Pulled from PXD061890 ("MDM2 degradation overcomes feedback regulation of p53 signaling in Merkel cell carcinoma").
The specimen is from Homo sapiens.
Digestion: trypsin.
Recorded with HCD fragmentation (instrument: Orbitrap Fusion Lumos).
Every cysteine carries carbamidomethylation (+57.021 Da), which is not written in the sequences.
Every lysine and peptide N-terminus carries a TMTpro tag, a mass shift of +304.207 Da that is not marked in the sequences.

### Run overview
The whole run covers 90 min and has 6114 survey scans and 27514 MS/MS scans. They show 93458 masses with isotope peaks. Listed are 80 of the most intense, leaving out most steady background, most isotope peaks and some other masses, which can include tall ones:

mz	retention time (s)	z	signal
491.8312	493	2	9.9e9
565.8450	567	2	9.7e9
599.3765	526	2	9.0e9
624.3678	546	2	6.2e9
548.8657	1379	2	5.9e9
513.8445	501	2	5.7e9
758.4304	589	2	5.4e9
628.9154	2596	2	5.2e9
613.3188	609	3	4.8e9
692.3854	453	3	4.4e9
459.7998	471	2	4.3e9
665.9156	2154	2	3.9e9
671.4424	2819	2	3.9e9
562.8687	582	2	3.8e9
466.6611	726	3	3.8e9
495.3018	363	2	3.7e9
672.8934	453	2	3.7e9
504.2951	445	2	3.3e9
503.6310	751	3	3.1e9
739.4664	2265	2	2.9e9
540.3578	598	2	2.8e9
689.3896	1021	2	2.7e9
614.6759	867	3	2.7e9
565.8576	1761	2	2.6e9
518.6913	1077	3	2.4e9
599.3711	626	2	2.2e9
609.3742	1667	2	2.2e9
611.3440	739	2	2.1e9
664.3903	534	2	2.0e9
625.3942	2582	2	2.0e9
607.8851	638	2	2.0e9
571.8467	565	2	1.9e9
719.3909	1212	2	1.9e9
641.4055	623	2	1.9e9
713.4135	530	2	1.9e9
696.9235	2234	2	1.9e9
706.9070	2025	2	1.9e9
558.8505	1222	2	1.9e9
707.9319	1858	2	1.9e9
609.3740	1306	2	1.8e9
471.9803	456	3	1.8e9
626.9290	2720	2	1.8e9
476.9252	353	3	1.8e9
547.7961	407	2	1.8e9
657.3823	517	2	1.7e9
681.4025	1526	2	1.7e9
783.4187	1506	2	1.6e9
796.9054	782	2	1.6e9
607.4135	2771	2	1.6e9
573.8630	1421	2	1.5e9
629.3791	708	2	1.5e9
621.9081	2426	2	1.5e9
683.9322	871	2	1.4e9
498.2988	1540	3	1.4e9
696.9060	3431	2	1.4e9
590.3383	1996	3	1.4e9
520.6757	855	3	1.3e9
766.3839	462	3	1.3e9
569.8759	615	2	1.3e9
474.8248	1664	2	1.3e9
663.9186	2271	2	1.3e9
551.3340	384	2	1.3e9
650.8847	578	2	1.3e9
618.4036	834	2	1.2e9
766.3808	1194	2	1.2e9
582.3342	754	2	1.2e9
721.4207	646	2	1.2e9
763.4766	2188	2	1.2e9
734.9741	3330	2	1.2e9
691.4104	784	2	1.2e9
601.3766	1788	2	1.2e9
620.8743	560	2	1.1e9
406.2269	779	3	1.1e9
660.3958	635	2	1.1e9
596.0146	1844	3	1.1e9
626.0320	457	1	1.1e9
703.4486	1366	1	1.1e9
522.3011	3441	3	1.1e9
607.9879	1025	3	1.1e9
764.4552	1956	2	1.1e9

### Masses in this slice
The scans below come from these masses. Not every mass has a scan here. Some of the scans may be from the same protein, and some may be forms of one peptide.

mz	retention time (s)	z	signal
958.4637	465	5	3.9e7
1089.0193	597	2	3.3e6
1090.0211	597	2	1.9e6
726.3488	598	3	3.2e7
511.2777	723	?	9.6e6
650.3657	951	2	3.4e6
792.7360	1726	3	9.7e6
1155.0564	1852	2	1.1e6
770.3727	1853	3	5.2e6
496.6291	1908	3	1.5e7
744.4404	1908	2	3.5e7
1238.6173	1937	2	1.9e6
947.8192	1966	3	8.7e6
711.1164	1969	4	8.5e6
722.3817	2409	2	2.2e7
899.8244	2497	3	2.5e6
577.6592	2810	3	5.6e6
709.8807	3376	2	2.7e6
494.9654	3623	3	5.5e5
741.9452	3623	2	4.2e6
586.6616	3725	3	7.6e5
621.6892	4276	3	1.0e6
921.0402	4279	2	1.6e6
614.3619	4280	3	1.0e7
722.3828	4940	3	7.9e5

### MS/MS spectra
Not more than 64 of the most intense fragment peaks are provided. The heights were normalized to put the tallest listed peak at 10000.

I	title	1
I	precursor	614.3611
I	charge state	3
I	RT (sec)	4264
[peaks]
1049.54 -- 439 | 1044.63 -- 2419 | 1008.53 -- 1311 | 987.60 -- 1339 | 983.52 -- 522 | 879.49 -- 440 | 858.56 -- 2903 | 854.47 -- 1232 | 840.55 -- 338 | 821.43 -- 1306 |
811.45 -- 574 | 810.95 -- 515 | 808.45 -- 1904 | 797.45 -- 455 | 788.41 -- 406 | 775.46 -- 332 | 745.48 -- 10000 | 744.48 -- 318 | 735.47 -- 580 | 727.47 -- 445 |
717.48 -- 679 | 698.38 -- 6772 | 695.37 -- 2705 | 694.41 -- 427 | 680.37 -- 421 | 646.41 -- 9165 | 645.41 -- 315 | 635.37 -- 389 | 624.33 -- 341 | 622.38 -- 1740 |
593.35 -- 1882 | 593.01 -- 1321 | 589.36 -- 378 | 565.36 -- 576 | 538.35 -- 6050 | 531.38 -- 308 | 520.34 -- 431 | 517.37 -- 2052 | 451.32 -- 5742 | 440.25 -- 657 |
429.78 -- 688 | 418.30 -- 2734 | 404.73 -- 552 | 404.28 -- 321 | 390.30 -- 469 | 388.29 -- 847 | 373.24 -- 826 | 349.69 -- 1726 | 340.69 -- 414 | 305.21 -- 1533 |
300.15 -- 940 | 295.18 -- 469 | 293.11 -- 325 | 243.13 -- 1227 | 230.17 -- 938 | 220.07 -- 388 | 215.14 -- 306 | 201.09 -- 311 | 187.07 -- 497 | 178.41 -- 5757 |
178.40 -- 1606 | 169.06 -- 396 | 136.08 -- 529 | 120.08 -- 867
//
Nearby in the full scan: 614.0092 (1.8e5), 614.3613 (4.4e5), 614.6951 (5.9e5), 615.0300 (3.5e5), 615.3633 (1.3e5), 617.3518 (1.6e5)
First choice: LVEVLEGVCSK (confidence 99%)
Ions assigned:
* 451.32 = y1
* 538.35 = y2
* 698.38 = y3
* 349.69 = y3²⁺
* 797.45 = y4
* 854.47 = y5
* 983.52 = y6
* 418.30 = b1
* 517.37 = b2
* 646.41 = b3
* 745.48 = b4
* 858.56 = b5
* 987.60 = b6
* 1044.63 = b7
* 520.34 = y2-H2O
* 680.37 = y3-H2O
* 340.69 = y3-H2O²⁺
* 727.47 = b4-H2O
* 840.55 = b5-H2O
* 390.30 = a1
* 717.48 = a4
* 169.06 = internal EG-H2O
* 187.07 = internal EG
* 215.14 = internal LE-CO
* 243.13 = internal LE
* 300.15 = internal LEG
* 305.21 = tag ion
Probably mixed in: DFGAIAEVIGNK [z=3] - y2 565.36, y3 622.38, b3 624.33, b4 695.37, y4 735.47, b5 808.45, b6 879.49, b7 1008.53

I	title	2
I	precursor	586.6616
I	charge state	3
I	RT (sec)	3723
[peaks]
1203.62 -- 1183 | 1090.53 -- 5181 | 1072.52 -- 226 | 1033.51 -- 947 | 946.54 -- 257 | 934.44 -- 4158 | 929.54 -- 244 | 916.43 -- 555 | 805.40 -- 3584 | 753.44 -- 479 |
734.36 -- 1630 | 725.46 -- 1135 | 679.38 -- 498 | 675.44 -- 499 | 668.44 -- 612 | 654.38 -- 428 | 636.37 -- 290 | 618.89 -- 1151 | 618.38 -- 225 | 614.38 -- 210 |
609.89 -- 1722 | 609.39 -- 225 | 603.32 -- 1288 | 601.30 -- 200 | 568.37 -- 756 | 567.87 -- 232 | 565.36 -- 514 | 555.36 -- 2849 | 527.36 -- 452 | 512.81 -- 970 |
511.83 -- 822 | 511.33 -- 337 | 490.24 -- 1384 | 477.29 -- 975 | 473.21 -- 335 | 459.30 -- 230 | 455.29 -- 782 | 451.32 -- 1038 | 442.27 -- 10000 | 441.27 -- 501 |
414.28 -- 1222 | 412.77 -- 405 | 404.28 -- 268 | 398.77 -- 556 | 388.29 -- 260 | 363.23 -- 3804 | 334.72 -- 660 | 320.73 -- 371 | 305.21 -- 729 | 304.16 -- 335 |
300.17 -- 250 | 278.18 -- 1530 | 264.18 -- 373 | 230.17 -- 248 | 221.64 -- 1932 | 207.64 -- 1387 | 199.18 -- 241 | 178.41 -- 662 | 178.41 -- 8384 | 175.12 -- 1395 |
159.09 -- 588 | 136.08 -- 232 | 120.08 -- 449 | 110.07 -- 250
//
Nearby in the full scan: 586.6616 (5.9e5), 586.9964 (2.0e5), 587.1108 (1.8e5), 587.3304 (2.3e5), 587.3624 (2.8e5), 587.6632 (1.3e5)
First choice: HLLGVEAMLWER (confidence 99%)
Ions assigned:
* 175.12 = y1
* 304.16 = y2
* 490.24 = y3
* 603.32 = y4
* 734.36 = y5
* 805.40 = y6
* 934.44 = y7
* 1033.51 = y8
* 1090.53 = y9
* 1203.62 = y10
* 442.27 = b1
* 221.64 = b1²⁺
* 555.36 = b2
* 278.18 = b2²⁺
* 668.44 = b3
* 334.72 = b3²⁺
* 725.46 = b4
* 363.23 = b4²⁺
* 412.77 = b5²⁺
* 477.29 = b6²⁺
* 512.81 = b7²⁺
* 473.21 = y3-NH3
* 916.43 = y7-H2O
* 1072.52 = y9-H2O
* 414.28 = a1
* 527.36 = a2
* 300.17 = internal LW
* 110.07 = Imm-H
* 159.09 = Imm-W
* 305.21 = tag ion

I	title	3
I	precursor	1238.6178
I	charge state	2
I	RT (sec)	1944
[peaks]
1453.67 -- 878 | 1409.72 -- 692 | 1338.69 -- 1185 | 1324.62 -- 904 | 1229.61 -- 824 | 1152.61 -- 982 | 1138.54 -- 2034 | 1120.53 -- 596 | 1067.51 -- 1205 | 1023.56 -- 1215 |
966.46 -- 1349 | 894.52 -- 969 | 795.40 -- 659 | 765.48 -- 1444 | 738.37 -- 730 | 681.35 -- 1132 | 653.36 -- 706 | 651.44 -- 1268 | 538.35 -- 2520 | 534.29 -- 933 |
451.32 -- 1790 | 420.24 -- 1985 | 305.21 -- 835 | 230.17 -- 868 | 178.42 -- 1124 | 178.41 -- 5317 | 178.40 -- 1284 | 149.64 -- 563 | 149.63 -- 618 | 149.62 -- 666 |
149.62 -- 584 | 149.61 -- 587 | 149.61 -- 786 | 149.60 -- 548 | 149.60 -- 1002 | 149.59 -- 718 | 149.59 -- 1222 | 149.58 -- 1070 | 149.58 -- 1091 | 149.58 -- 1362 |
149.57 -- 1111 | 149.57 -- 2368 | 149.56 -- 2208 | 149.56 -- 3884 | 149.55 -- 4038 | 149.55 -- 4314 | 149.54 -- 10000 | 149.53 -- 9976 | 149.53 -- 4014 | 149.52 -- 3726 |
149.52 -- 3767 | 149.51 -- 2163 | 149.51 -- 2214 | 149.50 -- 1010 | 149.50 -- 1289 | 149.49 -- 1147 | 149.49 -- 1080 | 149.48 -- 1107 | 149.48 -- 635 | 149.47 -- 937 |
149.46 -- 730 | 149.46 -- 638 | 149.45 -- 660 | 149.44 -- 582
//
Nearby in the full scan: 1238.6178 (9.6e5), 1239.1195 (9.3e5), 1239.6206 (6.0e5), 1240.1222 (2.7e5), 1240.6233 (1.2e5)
First choice: DNFGGGNTAWEEENLSK (confidence 99%)
Ions assigned:
* 451.32 = y1
* 538.35 = y2
* 651.44 = y3
* 765.48 = y4
* 894.52 = y5
* 1023.56 = y6
* 1152.61 = y7
* 1338.69 = y8
* 1409.72 = y9
* 420.24 = b1
* 534.29 = b2
* 681.35 = b3
* 738.37 = b4
* 795.40 = b5
* 966.46 = b7
* 1067.51 = b8
* 1138.54 = b9
* 1324.62 = b10
* 1453.67 = b11
* 1120.53 = b9-H2O
* 653.36 = a3
* 1229.61 = parent-H2O²⁺
* 305.21 = tag ion

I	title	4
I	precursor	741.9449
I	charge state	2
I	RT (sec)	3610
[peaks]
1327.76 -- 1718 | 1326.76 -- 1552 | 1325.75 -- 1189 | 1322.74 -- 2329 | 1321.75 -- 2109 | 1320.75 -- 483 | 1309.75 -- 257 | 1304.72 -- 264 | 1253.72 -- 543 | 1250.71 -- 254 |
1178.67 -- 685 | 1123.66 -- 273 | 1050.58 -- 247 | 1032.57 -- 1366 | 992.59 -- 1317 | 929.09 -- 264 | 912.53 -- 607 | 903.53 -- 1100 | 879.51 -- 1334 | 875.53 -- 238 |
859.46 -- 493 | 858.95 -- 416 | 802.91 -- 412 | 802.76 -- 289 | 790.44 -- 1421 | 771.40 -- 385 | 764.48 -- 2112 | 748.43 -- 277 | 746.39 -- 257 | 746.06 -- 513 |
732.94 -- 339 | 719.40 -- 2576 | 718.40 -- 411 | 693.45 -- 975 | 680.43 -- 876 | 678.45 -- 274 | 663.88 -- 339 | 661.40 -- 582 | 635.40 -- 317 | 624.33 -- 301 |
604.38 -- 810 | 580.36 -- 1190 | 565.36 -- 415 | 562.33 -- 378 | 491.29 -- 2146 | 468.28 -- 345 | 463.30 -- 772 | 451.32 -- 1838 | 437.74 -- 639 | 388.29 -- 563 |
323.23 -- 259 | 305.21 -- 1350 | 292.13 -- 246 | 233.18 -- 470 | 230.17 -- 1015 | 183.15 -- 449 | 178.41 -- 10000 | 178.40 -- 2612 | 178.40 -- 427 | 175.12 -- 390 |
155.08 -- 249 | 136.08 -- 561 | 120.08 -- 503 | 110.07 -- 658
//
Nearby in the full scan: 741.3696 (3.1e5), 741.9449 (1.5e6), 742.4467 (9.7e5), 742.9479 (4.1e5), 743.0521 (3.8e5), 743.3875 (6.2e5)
First choice: WLDALEK (confidence 99%)
Ions assigned:
* 451.32 = y1
* 580.36 = y2
* 693.45 = y3
* 764.48 = y4
* 879.51 = y5
* 992.59 = y6
* 491.29 = b1
* 604.38 = b2
* 719.40 = b3
* 790.44 = b4
* 903.53 = b5
* 1032.57 = b6
* 463.30 = a1
* 875.53 = a5
* 732.94 = parent-H2O²⁺
* 305.21 = tag ion

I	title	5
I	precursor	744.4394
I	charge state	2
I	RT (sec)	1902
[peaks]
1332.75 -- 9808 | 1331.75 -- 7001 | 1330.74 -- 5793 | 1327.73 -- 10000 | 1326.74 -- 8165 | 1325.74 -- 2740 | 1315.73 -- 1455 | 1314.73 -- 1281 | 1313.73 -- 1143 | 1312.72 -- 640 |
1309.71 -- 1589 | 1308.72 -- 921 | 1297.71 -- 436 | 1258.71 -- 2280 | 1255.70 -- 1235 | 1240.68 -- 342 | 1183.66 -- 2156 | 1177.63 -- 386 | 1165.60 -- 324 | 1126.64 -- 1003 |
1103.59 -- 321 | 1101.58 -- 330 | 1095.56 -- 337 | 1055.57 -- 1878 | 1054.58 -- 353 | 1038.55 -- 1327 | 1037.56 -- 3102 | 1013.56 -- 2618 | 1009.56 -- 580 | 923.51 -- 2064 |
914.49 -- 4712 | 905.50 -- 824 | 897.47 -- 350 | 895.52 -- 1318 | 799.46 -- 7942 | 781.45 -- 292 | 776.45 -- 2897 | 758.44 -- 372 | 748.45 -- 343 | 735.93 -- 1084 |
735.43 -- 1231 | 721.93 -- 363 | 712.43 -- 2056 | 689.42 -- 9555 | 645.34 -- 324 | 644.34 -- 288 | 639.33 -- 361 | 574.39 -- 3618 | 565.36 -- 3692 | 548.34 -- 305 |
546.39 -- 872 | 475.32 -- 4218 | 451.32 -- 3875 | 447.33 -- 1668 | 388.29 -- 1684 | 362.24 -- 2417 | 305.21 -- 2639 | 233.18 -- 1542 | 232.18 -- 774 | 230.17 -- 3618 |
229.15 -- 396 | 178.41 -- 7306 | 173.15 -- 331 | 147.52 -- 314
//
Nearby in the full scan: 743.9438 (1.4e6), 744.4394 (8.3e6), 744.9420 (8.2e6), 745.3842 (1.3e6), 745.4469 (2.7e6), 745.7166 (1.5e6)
First choice: GLVDSFNK (confidence 99%)
Ions assigned:
* 451.32 = y1
* 565.36 = y2
* 712.43 = y3
* 799.46 = y4
* 914.49 = y5
* 1013.56 = y6
* 1126.64 = y7
* 362.24 = b1
* 475.32 = b2
* 574.39 = b3
* 689.42 = b4
* 776.45 = b5
* 923.51 = b6
* 1037.56 = b7
* 548.34 = y2-NH3
* 781.45 = y4-H2O
* 897.47 = y5-NH3
* 758.44 = b5-H2O
* 905.50 = b6-H2O
* 447.33 = a2
* 546.39 = a3
* 748.45 = a5
* 895.52 = a6
* 1009.56 = a7
* 735.43 = parent-H2O²⁺
* 735.93 = parent-NH3²⁺
* 305.21 = tag ion

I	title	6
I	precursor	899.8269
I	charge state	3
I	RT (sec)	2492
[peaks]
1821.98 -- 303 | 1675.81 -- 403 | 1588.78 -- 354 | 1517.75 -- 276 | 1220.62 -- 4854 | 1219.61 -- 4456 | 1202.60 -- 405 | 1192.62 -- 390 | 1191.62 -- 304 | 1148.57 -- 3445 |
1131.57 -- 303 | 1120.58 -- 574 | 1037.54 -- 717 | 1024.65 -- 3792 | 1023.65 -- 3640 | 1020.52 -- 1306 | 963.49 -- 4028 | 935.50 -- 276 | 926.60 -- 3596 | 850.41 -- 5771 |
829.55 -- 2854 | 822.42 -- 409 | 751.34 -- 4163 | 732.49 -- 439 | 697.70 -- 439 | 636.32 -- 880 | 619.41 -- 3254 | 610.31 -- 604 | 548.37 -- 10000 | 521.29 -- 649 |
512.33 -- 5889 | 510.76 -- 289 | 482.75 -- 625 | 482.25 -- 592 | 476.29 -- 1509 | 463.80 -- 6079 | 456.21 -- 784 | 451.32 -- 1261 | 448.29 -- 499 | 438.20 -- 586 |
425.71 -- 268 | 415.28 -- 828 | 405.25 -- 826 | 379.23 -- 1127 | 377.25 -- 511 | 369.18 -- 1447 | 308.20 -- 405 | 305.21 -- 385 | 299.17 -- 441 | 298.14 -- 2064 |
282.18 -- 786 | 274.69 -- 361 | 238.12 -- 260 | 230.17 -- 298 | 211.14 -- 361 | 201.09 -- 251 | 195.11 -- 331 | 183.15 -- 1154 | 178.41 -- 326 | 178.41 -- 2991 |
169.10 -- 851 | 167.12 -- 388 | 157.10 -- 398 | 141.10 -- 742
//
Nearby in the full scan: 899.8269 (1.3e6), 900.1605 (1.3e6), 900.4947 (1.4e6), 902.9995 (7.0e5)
First choice: TDDDVIGQAPAEASPPPIAPK (confidence 99%)
Ions assigned:
* 451.32 = y1
* 548.37 = y2
* 274.69 = y2²⁺
* 619.41 = y3
* 732.49 = y4
* 829.55 = y5
* 415.28 = y5²⁺
* 926.60 = y6
* 463.80 = y6²⁺
* 1023.65 = y7
* 512.33 = y7²⁺
* 521.29 = b2
* 636.32 = b3
* 751.34 = b4
* 850.41 = b5
* 963.49 = b6
* 1020.52 = b7
* 1148.57 = b8
* 1219.61 = b9
* 822.42 = a5
* 935.50 = a6
* 1120.58 = a8
* 1191.62 = a9
* 141.10 = internal AP-CO
* 167.12 = internal PP-CO
* 169.10 = internal AP
* 183.15 = internal PI-CO
* 195.11 = internal PP
* 201.09 = internal AE
* 211.14 = internal PI
* 282.18 = internal PIA
* 298.14 = internal PAE
* 299.17 = internal IGQ
* 308.20 = internal PPI
* 369.18 = internal APAE
* 379.23 = internal PPIA
* 405.25 = internal PPPI
* 456.21 = internal PAEAS
* 476.29 = internal PPPIA
* 305.21 = tag ion
* 1024.65 = y7 13C
* 1192.62 = a9 13C
* 1220.62 = b9 13C

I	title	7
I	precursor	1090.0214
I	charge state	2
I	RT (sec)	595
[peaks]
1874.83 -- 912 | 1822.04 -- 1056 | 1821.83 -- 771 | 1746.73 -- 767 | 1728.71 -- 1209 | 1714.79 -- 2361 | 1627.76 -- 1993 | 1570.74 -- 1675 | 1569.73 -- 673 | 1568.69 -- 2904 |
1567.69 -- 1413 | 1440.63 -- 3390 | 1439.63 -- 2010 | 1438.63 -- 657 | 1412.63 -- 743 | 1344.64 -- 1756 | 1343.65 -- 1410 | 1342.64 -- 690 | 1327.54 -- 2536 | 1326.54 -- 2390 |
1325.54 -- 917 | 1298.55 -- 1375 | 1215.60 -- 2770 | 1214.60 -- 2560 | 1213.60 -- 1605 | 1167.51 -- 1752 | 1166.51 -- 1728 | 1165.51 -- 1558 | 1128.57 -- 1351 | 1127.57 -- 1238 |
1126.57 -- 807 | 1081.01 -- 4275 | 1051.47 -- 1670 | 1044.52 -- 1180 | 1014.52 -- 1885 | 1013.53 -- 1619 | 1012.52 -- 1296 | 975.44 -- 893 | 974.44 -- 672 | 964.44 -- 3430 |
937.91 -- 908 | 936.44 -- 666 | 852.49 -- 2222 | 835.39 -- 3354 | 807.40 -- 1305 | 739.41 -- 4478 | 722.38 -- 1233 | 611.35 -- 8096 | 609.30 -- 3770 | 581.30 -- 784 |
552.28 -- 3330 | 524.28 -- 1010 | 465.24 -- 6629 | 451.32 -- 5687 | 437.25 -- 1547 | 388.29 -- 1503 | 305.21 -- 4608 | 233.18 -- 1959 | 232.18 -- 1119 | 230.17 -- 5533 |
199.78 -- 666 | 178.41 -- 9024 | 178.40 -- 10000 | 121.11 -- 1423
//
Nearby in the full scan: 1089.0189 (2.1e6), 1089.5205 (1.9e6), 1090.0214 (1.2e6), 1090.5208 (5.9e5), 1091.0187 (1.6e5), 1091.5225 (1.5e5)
First choice: CSGPEESNCLQCK isolated at M+2 (confidence 99%)
Ions assigned:
* 451.32 = y1
* 611.35 = y2
* 739.41 = y3
* 852.49 = y4
* 1012.52 = y5
* 1126.57 = y6
* 1213.60 = y7
* 1342.64 = y8
* 465.24 = b1
* 552.28 = b2
* 609.30 = b3
* 835.39 = b5
* 964.44 = b6
* 1051.47 = b7
* 1165.51 = b8
* 1325.54 = b9
* 1438.63 = b10
* 722.38 = y3-NH3
* 437.25 = a1
* 524.28 = a2
* 581.30 = a3
* 807.40 = a5
* 936.44 = a6
* 305.21 = tag ion
* 1013.53 = y5 13C
* 1014.52 = y5 13C2
* 1127.57 = y6 13C
* 1128.57 = y6 13C2
* 1166.51 = b8 13C
* 1167.51 = b8 13C2
* 1214.60 = y7 13C
* 1215.60 = y7 13C2
* 1326.54 = b9 13C
* 1327.54 = b9 13C2
* 1343.65 = y8 13C
* 1344.64 = y8 13C2
* 1439.63 = b10 13C
* 1440.63 = b10 13C2

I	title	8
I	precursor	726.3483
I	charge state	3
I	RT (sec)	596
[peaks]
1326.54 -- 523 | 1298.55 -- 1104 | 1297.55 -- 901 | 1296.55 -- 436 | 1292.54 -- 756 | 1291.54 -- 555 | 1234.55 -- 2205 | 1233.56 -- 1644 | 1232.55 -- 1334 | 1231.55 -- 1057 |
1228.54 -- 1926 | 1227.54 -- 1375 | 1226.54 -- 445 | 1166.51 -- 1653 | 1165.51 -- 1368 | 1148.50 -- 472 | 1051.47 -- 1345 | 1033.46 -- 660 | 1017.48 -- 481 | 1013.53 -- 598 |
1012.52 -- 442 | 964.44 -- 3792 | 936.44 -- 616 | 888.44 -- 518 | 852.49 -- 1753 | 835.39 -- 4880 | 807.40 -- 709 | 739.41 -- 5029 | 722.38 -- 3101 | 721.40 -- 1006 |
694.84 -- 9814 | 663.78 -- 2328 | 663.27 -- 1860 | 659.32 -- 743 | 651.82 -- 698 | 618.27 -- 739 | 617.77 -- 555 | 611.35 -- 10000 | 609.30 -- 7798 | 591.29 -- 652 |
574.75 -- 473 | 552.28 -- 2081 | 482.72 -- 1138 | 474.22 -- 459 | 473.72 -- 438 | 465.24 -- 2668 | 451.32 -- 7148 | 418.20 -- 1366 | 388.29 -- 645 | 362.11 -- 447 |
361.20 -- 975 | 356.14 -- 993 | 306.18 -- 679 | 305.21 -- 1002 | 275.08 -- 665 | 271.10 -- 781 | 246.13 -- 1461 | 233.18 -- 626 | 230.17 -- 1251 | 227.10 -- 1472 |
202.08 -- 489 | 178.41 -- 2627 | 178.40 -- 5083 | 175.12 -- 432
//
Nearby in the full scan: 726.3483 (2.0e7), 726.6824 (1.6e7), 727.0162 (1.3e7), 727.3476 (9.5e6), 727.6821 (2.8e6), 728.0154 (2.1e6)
First choice: CSGPEESNCLQCK (confidence 99%)
Ions assigned:
* 451.32 = y1
* 611.35 = y2
* 306.18 = y2²⁺
* 739.41 = y3
* 852.49 = y4
* 1012.52 = y5
* 465.24 = b1
* 552.28 = b2
* 609.30 = b3
* 835.39 = b5
* 964.44 = b6
* 1051.47 = b7
* 1165.51 = b8
* 721.40 = y3-H2O
* 722.38 = y3-NH3
* 591.29 = b3-H2O
* 1033.46 = b7-H2O
* 807.40 = a5
* 936.44 = a6
* 202.08 = internal SN
* 227.10 = internal PE
* 275.08 = internal NC
* 356.14 = internal PEE
* 362.11 = internal SNC
* 305.21 = tag ion
* 1166.51 = b8 13C

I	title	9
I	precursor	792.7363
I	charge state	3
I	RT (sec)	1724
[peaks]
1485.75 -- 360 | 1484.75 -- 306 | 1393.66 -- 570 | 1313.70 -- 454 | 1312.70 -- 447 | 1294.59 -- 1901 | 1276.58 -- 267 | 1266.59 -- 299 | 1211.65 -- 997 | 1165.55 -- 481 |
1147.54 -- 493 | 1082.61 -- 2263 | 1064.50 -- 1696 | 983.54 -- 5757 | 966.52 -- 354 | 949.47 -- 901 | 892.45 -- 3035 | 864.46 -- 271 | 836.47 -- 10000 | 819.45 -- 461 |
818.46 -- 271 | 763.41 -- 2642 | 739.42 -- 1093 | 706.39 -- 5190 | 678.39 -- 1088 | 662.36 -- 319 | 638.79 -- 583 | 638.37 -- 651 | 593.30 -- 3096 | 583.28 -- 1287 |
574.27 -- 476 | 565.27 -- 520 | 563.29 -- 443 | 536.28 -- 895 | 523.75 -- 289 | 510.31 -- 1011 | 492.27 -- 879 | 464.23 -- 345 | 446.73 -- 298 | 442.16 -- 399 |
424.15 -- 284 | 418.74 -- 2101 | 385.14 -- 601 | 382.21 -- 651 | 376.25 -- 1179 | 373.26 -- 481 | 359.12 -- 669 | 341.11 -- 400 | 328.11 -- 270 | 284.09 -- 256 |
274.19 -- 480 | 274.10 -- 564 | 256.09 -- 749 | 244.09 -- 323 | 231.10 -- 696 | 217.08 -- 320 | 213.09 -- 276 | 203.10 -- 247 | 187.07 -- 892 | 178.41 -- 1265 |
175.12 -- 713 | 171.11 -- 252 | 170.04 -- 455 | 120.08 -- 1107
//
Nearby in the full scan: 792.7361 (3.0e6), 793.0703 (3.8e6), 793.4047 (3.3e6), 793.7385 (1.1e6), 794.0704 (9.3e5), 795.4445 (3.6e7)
First choice: ACGLGEGDTEVFPTQHVVR (confidence 99%)
Ions assigned:
* 175.12 = y1
* 274.19 = y2
* 373.26 = y3
* 510.31 = y4
* 638.37 = y5
* 739.42 = y6
* 836.47 = y7
* 418.74 = y7²⁺
* 983.54 = y8
* 492.27 = y8²⁺
* 1082.61 = y9
* 1211.65 = y10
* 1312.70 = y11
* 1484.75 = y13
* 376.25 = b1
* 536.28 = b2
* 593.30 = b3
* 706.39 = b4
* 763.41 = b5
* 892.45 = b6
* 949.47 = b7
* 1064.50 = b8
* 1165.55 = b9
* 1294.59 = b10
* 1393.66 = b11
* 818.46 = y7-H2O
* 819.45 = y7-NH3
* 966.52 = y8-NH3
* 1147.54 = b9-H2O
* 1276.58 = b10-H2O
* 678.39 = a4
* 864.46 = a6
* 1266.59 = a10
* 171.11 = internal GL
* 187.07 = internal GE
* 203.10 = internal TE-CO
* 213.09 = internal TE-H2O
* 217.08 = internal DT
* 231.10 = internal TE
* 244.09 = internal GEG
* 256.09 = internal GDT-H2O
* 274.10 = internal GDT
* 359.12 = internal GEGD
* 464.23 = internal PTQH
* 563.29 = internal PTQHV
* 662.36 = internal PTQHVV
* 120.08 = Imm-F
* 1313.70 = y11 13C
* 1485.75 = y13 13C

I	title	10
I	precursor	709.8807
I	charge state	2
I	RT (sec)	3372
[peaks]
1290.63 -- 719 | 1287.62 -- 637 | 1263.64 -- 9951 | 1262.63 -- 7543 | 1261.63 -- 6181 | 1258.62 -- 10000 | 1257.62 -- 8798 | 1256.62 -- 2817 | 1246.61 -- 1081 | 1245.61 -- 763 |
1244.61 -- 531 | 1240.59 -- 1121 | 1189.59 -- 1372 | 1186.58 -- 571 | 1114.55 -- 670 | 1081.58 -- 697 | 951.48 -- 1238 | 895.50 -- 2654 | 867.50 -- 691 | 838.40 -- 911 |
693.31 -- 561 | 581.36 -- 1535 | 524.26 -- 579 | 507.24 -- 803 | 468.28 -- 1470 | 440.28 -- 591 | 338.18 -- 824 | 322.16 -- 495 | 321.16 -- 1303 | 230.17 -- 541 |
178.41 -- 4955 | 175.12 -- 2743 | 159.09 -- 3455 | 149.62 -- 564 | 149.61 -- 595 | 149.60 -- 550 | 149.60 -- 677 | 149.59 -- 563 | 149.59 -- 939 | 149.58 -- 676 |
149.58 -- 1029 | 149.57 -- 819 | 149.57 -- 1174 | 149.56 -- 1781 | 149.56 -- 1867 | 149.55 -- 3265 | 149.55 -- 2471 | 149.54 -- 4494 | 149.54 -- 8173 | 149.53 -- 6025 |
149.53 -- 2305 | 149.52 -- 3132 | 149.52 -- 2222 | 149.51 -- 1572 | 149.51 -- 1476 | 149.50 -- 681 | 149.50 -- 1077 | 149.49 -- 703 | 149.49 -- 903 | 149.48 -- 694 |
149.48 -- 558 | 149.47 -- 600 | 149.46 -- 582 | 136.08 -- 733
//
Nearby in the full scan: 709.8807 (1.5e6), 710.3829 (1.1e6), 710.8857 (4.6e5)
First choice: YLQWWYR (confidence 98%)
Ions assigned:
* 175.12 = y1
* 338.18 = y2
* 524.26 = y3
* 838.40 = y5
* 951.48 = y6
* 468.28 = b1
* 581.36 = b2
* 895.50 = b4
* 1081.58 = b5
* 321.16 = y2-NH3
* 507.24 = y3-NH3
* 693.31 = y4-NH3
* 440.28 = a1
* 867.50 = a4
* 136.08 = Imm-Y
* 159.09 = Imm-W

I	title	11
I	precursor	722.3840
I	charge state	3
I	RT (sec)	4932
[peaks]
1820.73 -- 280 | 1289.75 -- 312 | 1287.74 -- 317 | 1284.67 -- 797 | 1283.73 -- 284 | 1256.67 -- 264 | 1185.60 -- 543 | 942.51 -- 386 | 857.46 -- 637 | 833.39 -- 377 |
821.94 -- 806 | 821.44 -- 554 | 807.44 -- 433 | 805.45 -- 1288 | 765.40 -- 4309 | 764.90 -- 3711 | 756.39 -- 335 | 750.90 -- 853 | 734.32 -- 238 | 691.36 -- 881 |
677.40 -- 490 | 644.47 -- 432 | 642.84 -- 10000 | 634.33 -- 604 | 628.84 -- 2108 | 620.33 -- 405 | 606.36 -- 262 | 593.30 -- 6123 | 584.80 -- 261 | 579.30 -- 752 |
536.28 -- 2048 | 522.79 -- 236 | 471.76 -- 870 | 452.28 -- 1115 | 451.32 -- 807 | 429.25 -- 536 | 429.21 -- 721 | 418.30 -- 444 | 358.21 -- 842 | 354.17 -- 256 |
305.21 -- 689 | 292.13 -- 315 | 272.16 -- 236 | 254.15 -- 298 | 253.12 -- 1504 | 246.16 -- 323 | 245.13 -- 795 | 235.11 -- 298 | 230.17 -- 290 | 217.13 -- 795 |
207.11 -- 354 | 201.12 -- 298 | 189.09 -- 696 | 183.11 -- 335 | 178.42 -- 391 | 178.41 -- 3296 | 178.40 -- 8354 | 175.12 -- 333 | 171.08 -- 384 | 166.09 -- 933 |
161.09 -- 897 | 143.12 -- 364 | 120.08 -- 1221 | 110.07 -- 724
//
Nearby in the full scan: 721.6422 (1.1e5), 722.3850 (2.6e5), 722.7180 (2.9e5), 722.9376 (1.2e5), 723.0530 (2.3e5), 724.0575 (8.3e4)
First choice: FPGAQHENVPFIAVTSF (confidence 99%)
Ions assigned:
* 166.09 = y1
* 253.12 = y2
* 354.17 = y3
* 452.28 = b1
* 606.36 = b3
* 677.40 = b4
* 805.45 = b5
* 942.51 = b6
* 471.76 = b6²⁺
* 536.28 = b7²⁺
* 1185.60 = b8
* 593.30 = b8²⁺
* 1284.67 = b9
* 642.84 = b9²⁺
* 691.36 = b10²⁺
* 764.90 = b11²⁺
* 821.44 = b12²⁺
* 235.11 = y2-H2O
* 634.33 = b9-NH3²⁺
* 756.39 = b11-NH3²⁺
* 1256.67 = a9
* 161.09 = internal TS-CO
* 171.08 = internal TS-H2O
* 183.11 = internal VT-H2O
* 189.09 = internal TS
* 201.12 = internal VT
* 217.13 = internal PF-CO
* 245.13 = internal PF
* 254.15 = internal AVT-H2O
* 272.16 = internal AVT
* 358.21 = internal PFI
* 429.25 = internal PFIA
* 110.07 = Imm-H
* 120.08 = Imm-F
* 305.21 = tag ion
* 765.40 = b11²⁺ 13C
* 821.94 = b12²⁺ 13C

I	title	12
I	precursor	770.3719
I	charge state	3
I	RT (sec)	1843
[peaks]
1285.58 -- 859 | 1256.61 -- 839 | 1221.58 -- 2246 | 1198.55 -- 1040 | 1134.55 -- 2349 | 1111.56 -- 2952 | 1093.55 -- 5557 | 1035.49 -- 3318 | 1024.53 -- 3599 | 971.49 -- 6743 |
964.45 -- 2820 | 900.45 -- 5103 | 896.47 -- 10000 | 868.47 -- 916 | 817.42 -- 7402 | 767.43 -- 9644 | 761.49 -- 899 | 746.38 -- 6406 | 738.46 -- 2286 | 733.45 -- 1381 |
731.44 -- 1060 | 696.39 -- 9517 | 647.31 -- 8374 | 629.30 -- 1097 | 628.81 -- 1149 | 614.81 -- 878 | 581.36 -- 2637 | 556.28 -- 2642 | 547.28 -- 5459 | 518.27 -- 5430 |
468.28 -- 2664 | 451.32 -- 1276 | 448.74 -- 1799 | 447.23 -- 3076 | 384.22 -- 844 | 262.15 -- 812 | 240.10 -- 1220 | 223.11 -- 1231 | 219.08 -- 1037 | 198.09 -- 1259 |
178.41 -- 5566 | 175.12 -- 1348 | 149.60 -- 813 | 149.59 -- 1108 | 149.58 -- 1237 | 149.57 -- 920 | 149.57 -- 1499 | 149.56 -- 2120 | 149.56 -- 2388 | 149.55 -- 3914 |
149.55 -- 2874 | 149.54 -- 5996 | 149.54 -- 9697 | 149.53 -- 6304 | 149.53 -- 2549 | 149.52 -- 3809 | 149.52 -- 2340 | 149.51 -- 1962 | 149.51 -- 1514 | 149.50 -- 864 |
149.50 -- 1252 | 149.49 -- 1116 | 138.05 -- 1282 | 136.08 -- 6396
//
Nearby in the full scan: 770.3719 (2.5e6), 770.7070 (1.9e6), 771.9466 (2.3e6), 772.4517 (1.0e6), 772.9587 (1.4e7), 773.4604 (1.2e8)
First choice: YLDAEQSYAM[Oxidation]AVEAGQSR (confidence 99%)
Ions assigned:
* 175.12 = y1
* 262.15 = y2
* 447.23 = y4
* 518.27 = y5
* 647.31 = y6
* 746.38 = y7
* 817.42 = y8
* 964.45 = y9
* 1035.49 = y10
* 1198.55 = y11
* 1285.58 = y12
* 468.28 = b1
* 581.36 = b2
* 696.39 = b3
* 767.43 = b4
* 896.47 = b5
* 1024.53 = b6
* 1111.56 = b7
* 629.30 = y6-H2O
* 900.45 = y9-CH4SO
* 971.49 = y10-CH4SO
* 1134.55 = y11-CH4SO
* 1221.58 = y12-CH4SO
* 1093.55 = b7-H2O
* 1256.61 = b8-H2O
* 868.47 = a5
* 219.08 = internal AM[Oxidation]
* 136.08 = Imm-Y

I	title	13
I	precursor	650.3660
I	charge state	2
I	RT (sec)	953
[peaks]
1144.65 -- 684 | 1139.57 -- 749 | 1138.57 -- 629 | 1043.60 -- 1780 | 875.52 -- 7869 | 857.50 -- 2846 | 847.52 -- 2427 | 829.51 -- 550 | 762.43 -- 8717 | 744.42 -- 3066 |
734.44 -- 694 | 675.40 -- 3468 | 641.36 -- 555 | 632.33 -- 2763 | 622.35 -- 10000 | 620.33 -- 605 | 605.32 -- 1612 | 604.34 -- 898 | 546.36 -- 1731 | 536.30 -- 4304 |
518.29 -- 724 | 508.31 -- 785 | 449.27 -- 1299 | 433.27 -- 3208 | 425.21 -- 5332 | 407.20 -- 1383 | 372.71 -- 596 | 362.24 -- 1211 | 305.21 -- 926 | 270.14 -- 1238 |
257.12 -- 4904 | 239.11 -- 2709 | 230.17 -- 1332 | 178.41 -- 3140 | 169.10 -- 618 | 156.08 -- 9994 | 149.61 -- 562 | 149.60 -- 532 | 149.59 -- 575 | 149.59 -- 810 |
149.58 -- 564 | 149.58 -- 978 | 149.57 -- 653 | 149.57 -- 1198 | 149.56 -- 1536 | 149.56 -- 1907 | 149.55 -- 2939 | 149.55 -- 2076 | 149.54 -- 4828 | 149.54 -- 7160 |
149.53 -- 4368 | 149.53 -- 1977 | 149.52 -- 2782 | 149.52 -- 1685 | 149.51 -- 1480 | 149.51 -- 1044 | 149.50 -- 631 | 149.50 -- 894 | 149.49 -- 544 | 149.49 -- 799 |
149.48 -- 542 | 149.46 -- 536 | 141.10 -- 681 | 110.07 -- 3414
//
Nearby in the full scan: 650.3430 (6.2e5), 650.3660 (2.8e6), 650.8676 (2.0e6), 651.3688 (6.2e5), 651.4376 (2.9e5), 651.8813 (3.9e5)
First choice: QLESLPATH (confidence 99%)
Ions assigned:
* 156.08 = y1
* 257.12 = y2
* 425.21 = y4
* 433.27 = b1
* 546.36 = b2
* 675.40 = b3
* 762.43 = b4
* 875.52 = b5
* 1043.60 = b7
* 1144.65 = b8
* 239.11 = y2-H2O
* 407.20 = y4-H2O
* 744.42 = b4-H2O
* 857.50 = b5-H2O
* 734.44 = a4
* 847.52 = a5
* 641.36 = parent-H2O²⁺
* 141.10 = internal PA-CO
* 169.10 = internal PA
* 270.14 = internal PAT
* 110.07 = Imm-H
* 305.21 = tag ion

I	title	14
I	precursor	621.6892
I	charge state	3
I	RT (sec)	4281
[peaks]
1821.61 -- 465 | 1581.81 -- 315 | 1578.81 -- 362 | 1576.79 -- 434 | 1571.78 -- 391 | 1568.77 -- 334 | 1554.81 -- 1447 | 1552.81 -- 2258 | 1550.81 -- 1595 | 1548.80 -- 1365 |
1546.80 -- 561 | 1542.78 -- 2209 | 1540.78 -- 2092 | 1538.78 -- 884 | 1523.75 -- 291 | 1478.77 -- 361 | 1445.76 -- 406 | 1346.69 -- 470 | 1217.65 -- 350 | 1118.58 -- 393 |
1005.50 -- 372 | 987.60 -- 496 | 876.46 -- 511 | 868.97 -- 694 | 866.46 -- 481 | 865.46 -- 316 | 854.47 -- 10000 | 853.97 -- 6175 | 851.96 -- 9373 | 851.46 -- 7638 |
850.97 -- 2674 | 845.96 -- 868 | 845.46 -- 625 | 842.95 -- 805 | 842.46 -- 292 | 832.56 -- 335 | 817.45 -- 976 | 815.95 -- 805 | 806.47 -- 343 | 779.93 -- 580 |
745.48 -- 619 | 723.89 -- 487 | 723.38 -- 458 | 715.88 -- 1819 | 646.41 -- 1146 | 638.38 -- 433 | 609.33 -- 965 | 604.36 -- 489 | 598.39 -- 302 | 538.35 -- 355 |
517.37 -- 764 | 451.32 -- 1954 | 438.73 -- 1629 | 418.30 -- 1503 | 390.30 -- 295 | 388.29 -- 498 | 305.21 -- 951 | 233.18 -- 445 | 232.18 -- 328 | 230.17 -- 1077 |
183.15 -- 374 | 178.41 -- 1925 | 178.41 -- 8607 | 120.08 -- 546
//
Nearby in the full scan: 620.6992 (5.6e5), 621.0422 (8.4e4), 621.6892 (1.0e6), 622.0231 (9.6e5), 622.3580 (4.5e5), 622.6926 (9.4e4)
First choice: no confident match

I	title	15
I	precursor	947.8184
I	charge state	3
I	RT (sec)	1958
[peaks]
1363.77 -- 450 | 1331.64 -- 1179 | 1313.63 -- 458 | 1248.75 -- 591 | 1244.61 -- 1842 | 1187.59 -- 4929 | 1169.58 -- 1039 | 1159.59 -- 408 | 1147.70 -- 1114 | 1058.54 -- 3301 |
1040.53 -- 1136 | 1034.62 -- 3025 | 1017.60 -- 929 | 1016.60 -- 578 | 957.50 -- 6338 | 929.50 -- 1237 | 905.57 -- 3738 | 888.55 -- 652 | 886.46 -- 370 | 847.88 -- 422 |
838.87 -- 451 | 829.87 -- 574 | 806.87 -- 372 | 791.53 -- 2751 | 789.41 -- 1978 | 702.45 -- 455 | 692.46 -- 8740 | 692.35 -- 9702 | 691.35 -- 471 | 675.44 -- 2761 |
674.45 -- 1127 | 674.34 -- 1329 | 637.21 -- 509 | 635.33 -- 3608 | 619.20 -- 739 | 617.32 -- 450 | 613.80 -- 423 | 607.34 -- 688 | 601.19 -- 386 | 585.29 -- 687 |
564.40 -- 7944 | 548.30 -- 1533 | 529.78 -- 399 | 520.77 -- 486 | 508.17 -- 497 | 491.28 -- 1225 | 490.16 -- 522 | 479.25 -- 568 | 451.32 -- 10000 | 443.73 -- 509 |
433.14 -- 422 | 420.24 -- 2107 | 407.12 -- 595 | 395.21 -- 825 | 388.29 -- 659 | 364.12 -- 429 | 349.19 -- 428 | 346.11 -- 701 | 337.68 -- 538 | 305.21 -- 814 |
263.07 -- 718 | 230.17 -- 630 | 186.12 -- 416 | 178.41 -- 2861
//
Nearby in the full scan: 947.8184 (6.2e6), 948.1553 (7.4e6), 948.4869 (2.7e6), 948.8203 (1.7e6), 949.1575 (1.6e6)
First choice: DAGSGPPATEGSM[Oxidation]DTLENVQLK (confidence 99%)
Ions assigned:
* 451.32 = y1
* 564.40 = y2
* 692.46 = y3
* 791.53 = y4
* 905.57 = y5
* 1034.62 = y6
* 1147.70 = y7
* 1248.75 = y8
* 1363.77 = y9
* 420.24 = b1
* 491.28 = b2
* 548.30 = b3
* 635.33 = b4
* 692.35 = b5
* 789.41 = b6
* 886.46 = b7
* 957.50 = b8
* 1058.54 = b9
* 1187.59 = b10
* 1244.61 = b11
* 1331.64 = b12
* 674.45 = y3-H2O
* 675.44 = y3-NH3
* 888.55 = y5-NH3
* 1016.60 = y6-H2O
* 1017.60 = y6-NH3
* 617.32 = b4-H2O
* 674.34 = b5-H2O
* 1040.53 = b9-H2O
* 1169.58 = b10-H2O
* 1313.63 = b12-H2O
* 607.34 = a4
* 929.50 = a8
* 1159.59 = a10
* 263.07 = internal M[Oxidation]D
* 346.11 = internal M[Oxidation]DT-H2O
* 364.12 = internal M[Oxidation]DT
* 407.12 = internal GSM[Oxidation]D
* 305.21 = tag ion

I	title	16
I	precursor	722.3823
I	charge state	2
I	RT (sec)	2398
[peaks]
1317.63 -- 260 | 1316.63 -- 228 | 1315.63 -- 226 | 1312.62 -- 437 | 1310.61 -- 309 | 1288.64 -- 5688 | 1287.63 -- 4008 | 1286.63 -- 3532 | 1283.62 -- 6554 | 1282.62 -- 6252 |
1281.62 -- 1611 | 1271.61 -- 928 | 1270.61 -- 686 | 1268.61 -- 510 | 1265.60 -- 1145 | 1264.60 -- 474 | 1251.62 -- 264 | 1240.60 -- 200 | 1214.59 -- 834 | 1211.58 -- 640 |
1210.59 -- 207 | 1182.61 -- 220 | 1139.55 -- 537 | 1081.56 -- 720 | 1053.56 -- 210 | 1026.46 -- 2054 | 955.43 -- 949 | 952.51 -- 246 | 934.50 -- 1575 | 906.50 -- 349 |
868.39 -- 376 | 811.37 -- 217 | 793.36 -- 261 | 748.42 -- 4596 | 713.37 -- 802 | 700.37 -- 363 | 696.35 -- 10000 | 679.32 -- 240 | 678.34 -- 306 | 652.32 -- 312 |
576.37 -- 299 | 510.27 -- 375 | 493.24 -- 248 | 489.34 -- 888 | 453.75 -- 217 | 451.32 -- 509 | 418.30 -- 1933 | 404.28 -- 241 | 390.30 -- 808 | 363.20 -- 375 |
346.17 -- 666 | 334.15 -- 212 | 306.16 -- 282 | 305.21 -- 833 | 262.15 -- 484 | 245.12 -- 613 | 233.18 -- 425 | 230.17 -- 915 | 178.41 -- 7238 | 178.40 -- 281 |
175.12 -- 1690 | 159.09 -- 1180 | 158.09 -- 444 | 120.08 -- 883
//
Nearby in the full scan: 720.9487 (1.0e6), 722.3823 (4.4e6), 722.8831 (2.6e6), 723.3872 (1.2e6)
First choice: LASGDWFTSR (confidence 99%)
Ions assigned:
* 175.12 = y1
* 262.15 = y2
* 363.20 = y3
* 510.27 = y4
* 696.35 = y5
* 811.37 = y6
* 868.39 = y7
* 955.43 = y8
* 1026.46 = y9
* 418.30 = b1
* 489.34 = b2
* 576.37 = b3
* 748.42 = b5
* 934.50 = b6
* 1081.56 = b7
* 1182.61 = b8
* 158.09 = y1-NH3
* 245.12 = y2-NH3
* 346.17 = y3-NH3
* 493.24 = y4-NH3
* 678.34 = y5-H2O
* 679.32 = y5-NH3
* 793.36 = y6-H2O
* 390.30 = a1
* 906.50 = a6
* 1053.56 = a7
* 713.37 = parent-H2O²⁺
* 306.16 = internal WF-CO
* 334.15 = internal WF
* 120.08 = Imm-F
* 159.09 = Imm-W
* 305.21 = tag ion

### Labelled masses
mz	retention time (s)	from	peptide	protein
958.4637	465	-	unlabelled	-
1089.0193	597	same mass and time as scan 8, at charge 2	CSGPEESNCLQCK	CRELD1
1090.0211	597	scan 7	CSGPEESNCLQCK isolated at M+2	CRELD1
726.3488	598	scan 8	CSGPEESNCLQCK	CRELD1
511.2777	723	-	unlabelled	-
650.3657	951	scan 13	QLESLPATH	MTA1
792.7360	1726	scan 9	ACGLGEGDTEVFPTQHVVR	GBA2
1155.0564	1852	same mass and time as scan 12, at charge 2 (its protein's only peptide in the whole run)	YLDAEQSYAM[Oxidation]AVEAGQSR	RMC1 (rests on one peptide)
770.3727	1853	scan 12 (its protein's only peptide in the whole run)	YLDAEQSYAM[Oxidation]AVEAGQSR	RMC1 (rests on one peptide)
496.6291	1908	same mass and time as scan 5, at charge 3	GLVDSFNK	CRELD1
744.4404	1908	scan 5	GLVDSFNK	CRELD1
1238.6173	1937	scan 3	DNFGGGNTAWEEENLSK	CRELD1
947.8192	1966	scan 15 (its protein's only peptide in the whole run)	DAGSGPPATEGSM[Oxidation]DTLENVQLK	TSPYL5 (rests on one peptide)
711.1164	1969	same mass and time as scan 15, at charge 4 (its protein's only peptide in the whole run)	DAGSGPPATEGSM[Oxidation]DTLENVQLK	TSPYL5 (rests on one peptide)
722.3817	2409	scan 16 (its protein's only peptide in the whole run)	LASGDWFTSR	PPP2R1B (rests on one peptide)
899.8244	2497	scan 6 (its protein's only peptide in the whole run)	TDDDVIGQAPAEASPPPIAPK	COBLL1 (rests on one peptide)
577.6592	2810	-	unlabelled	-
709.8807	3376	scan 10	YLQWWYR	GBA2
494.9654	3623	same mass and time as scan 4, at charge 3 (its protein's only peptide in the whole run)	WLDALEK	INO80B (rests on one peptide)
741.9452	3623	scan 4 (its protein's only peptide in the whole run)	WLDALEK	INO80B (rests on one peptide)
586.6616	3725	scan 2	HLLGVEAMLWER	RASA4 (or a close relative)
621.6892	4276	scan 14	unlabelled	-
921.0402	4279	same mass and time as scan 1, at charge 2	LVEVLEGVCSK	CRELD1
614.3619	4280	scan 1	LVEVLEGVCSK	CRELD1
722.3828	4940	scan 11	FPGAQHENVPFIAVTSF	RASA4 (or a close relative)

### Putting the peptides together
- Scans 1, 3, 5, 7 and 8: 4 peptides of Protein disulfide isomerase CRELD1 (CRELD1, Q96HD1). These scans cover residues 51-58, 66-82, 90-100 and 221-233 of its 420 residues.
- Scans 2 and 11: 2 peptides of Ras GTPase-activating protein 4 (RASA4, O43374). These scans cover residues 453-469 and 733-744 of its 803 residues. Each could also come from a close relative.
- Scans 9 and 10: 2 peptides of Non-lysosomal glucosylceramidase (GBA2, Q9HCG7). These scans cover residues 121-127 and 762-780 of its 927 residues.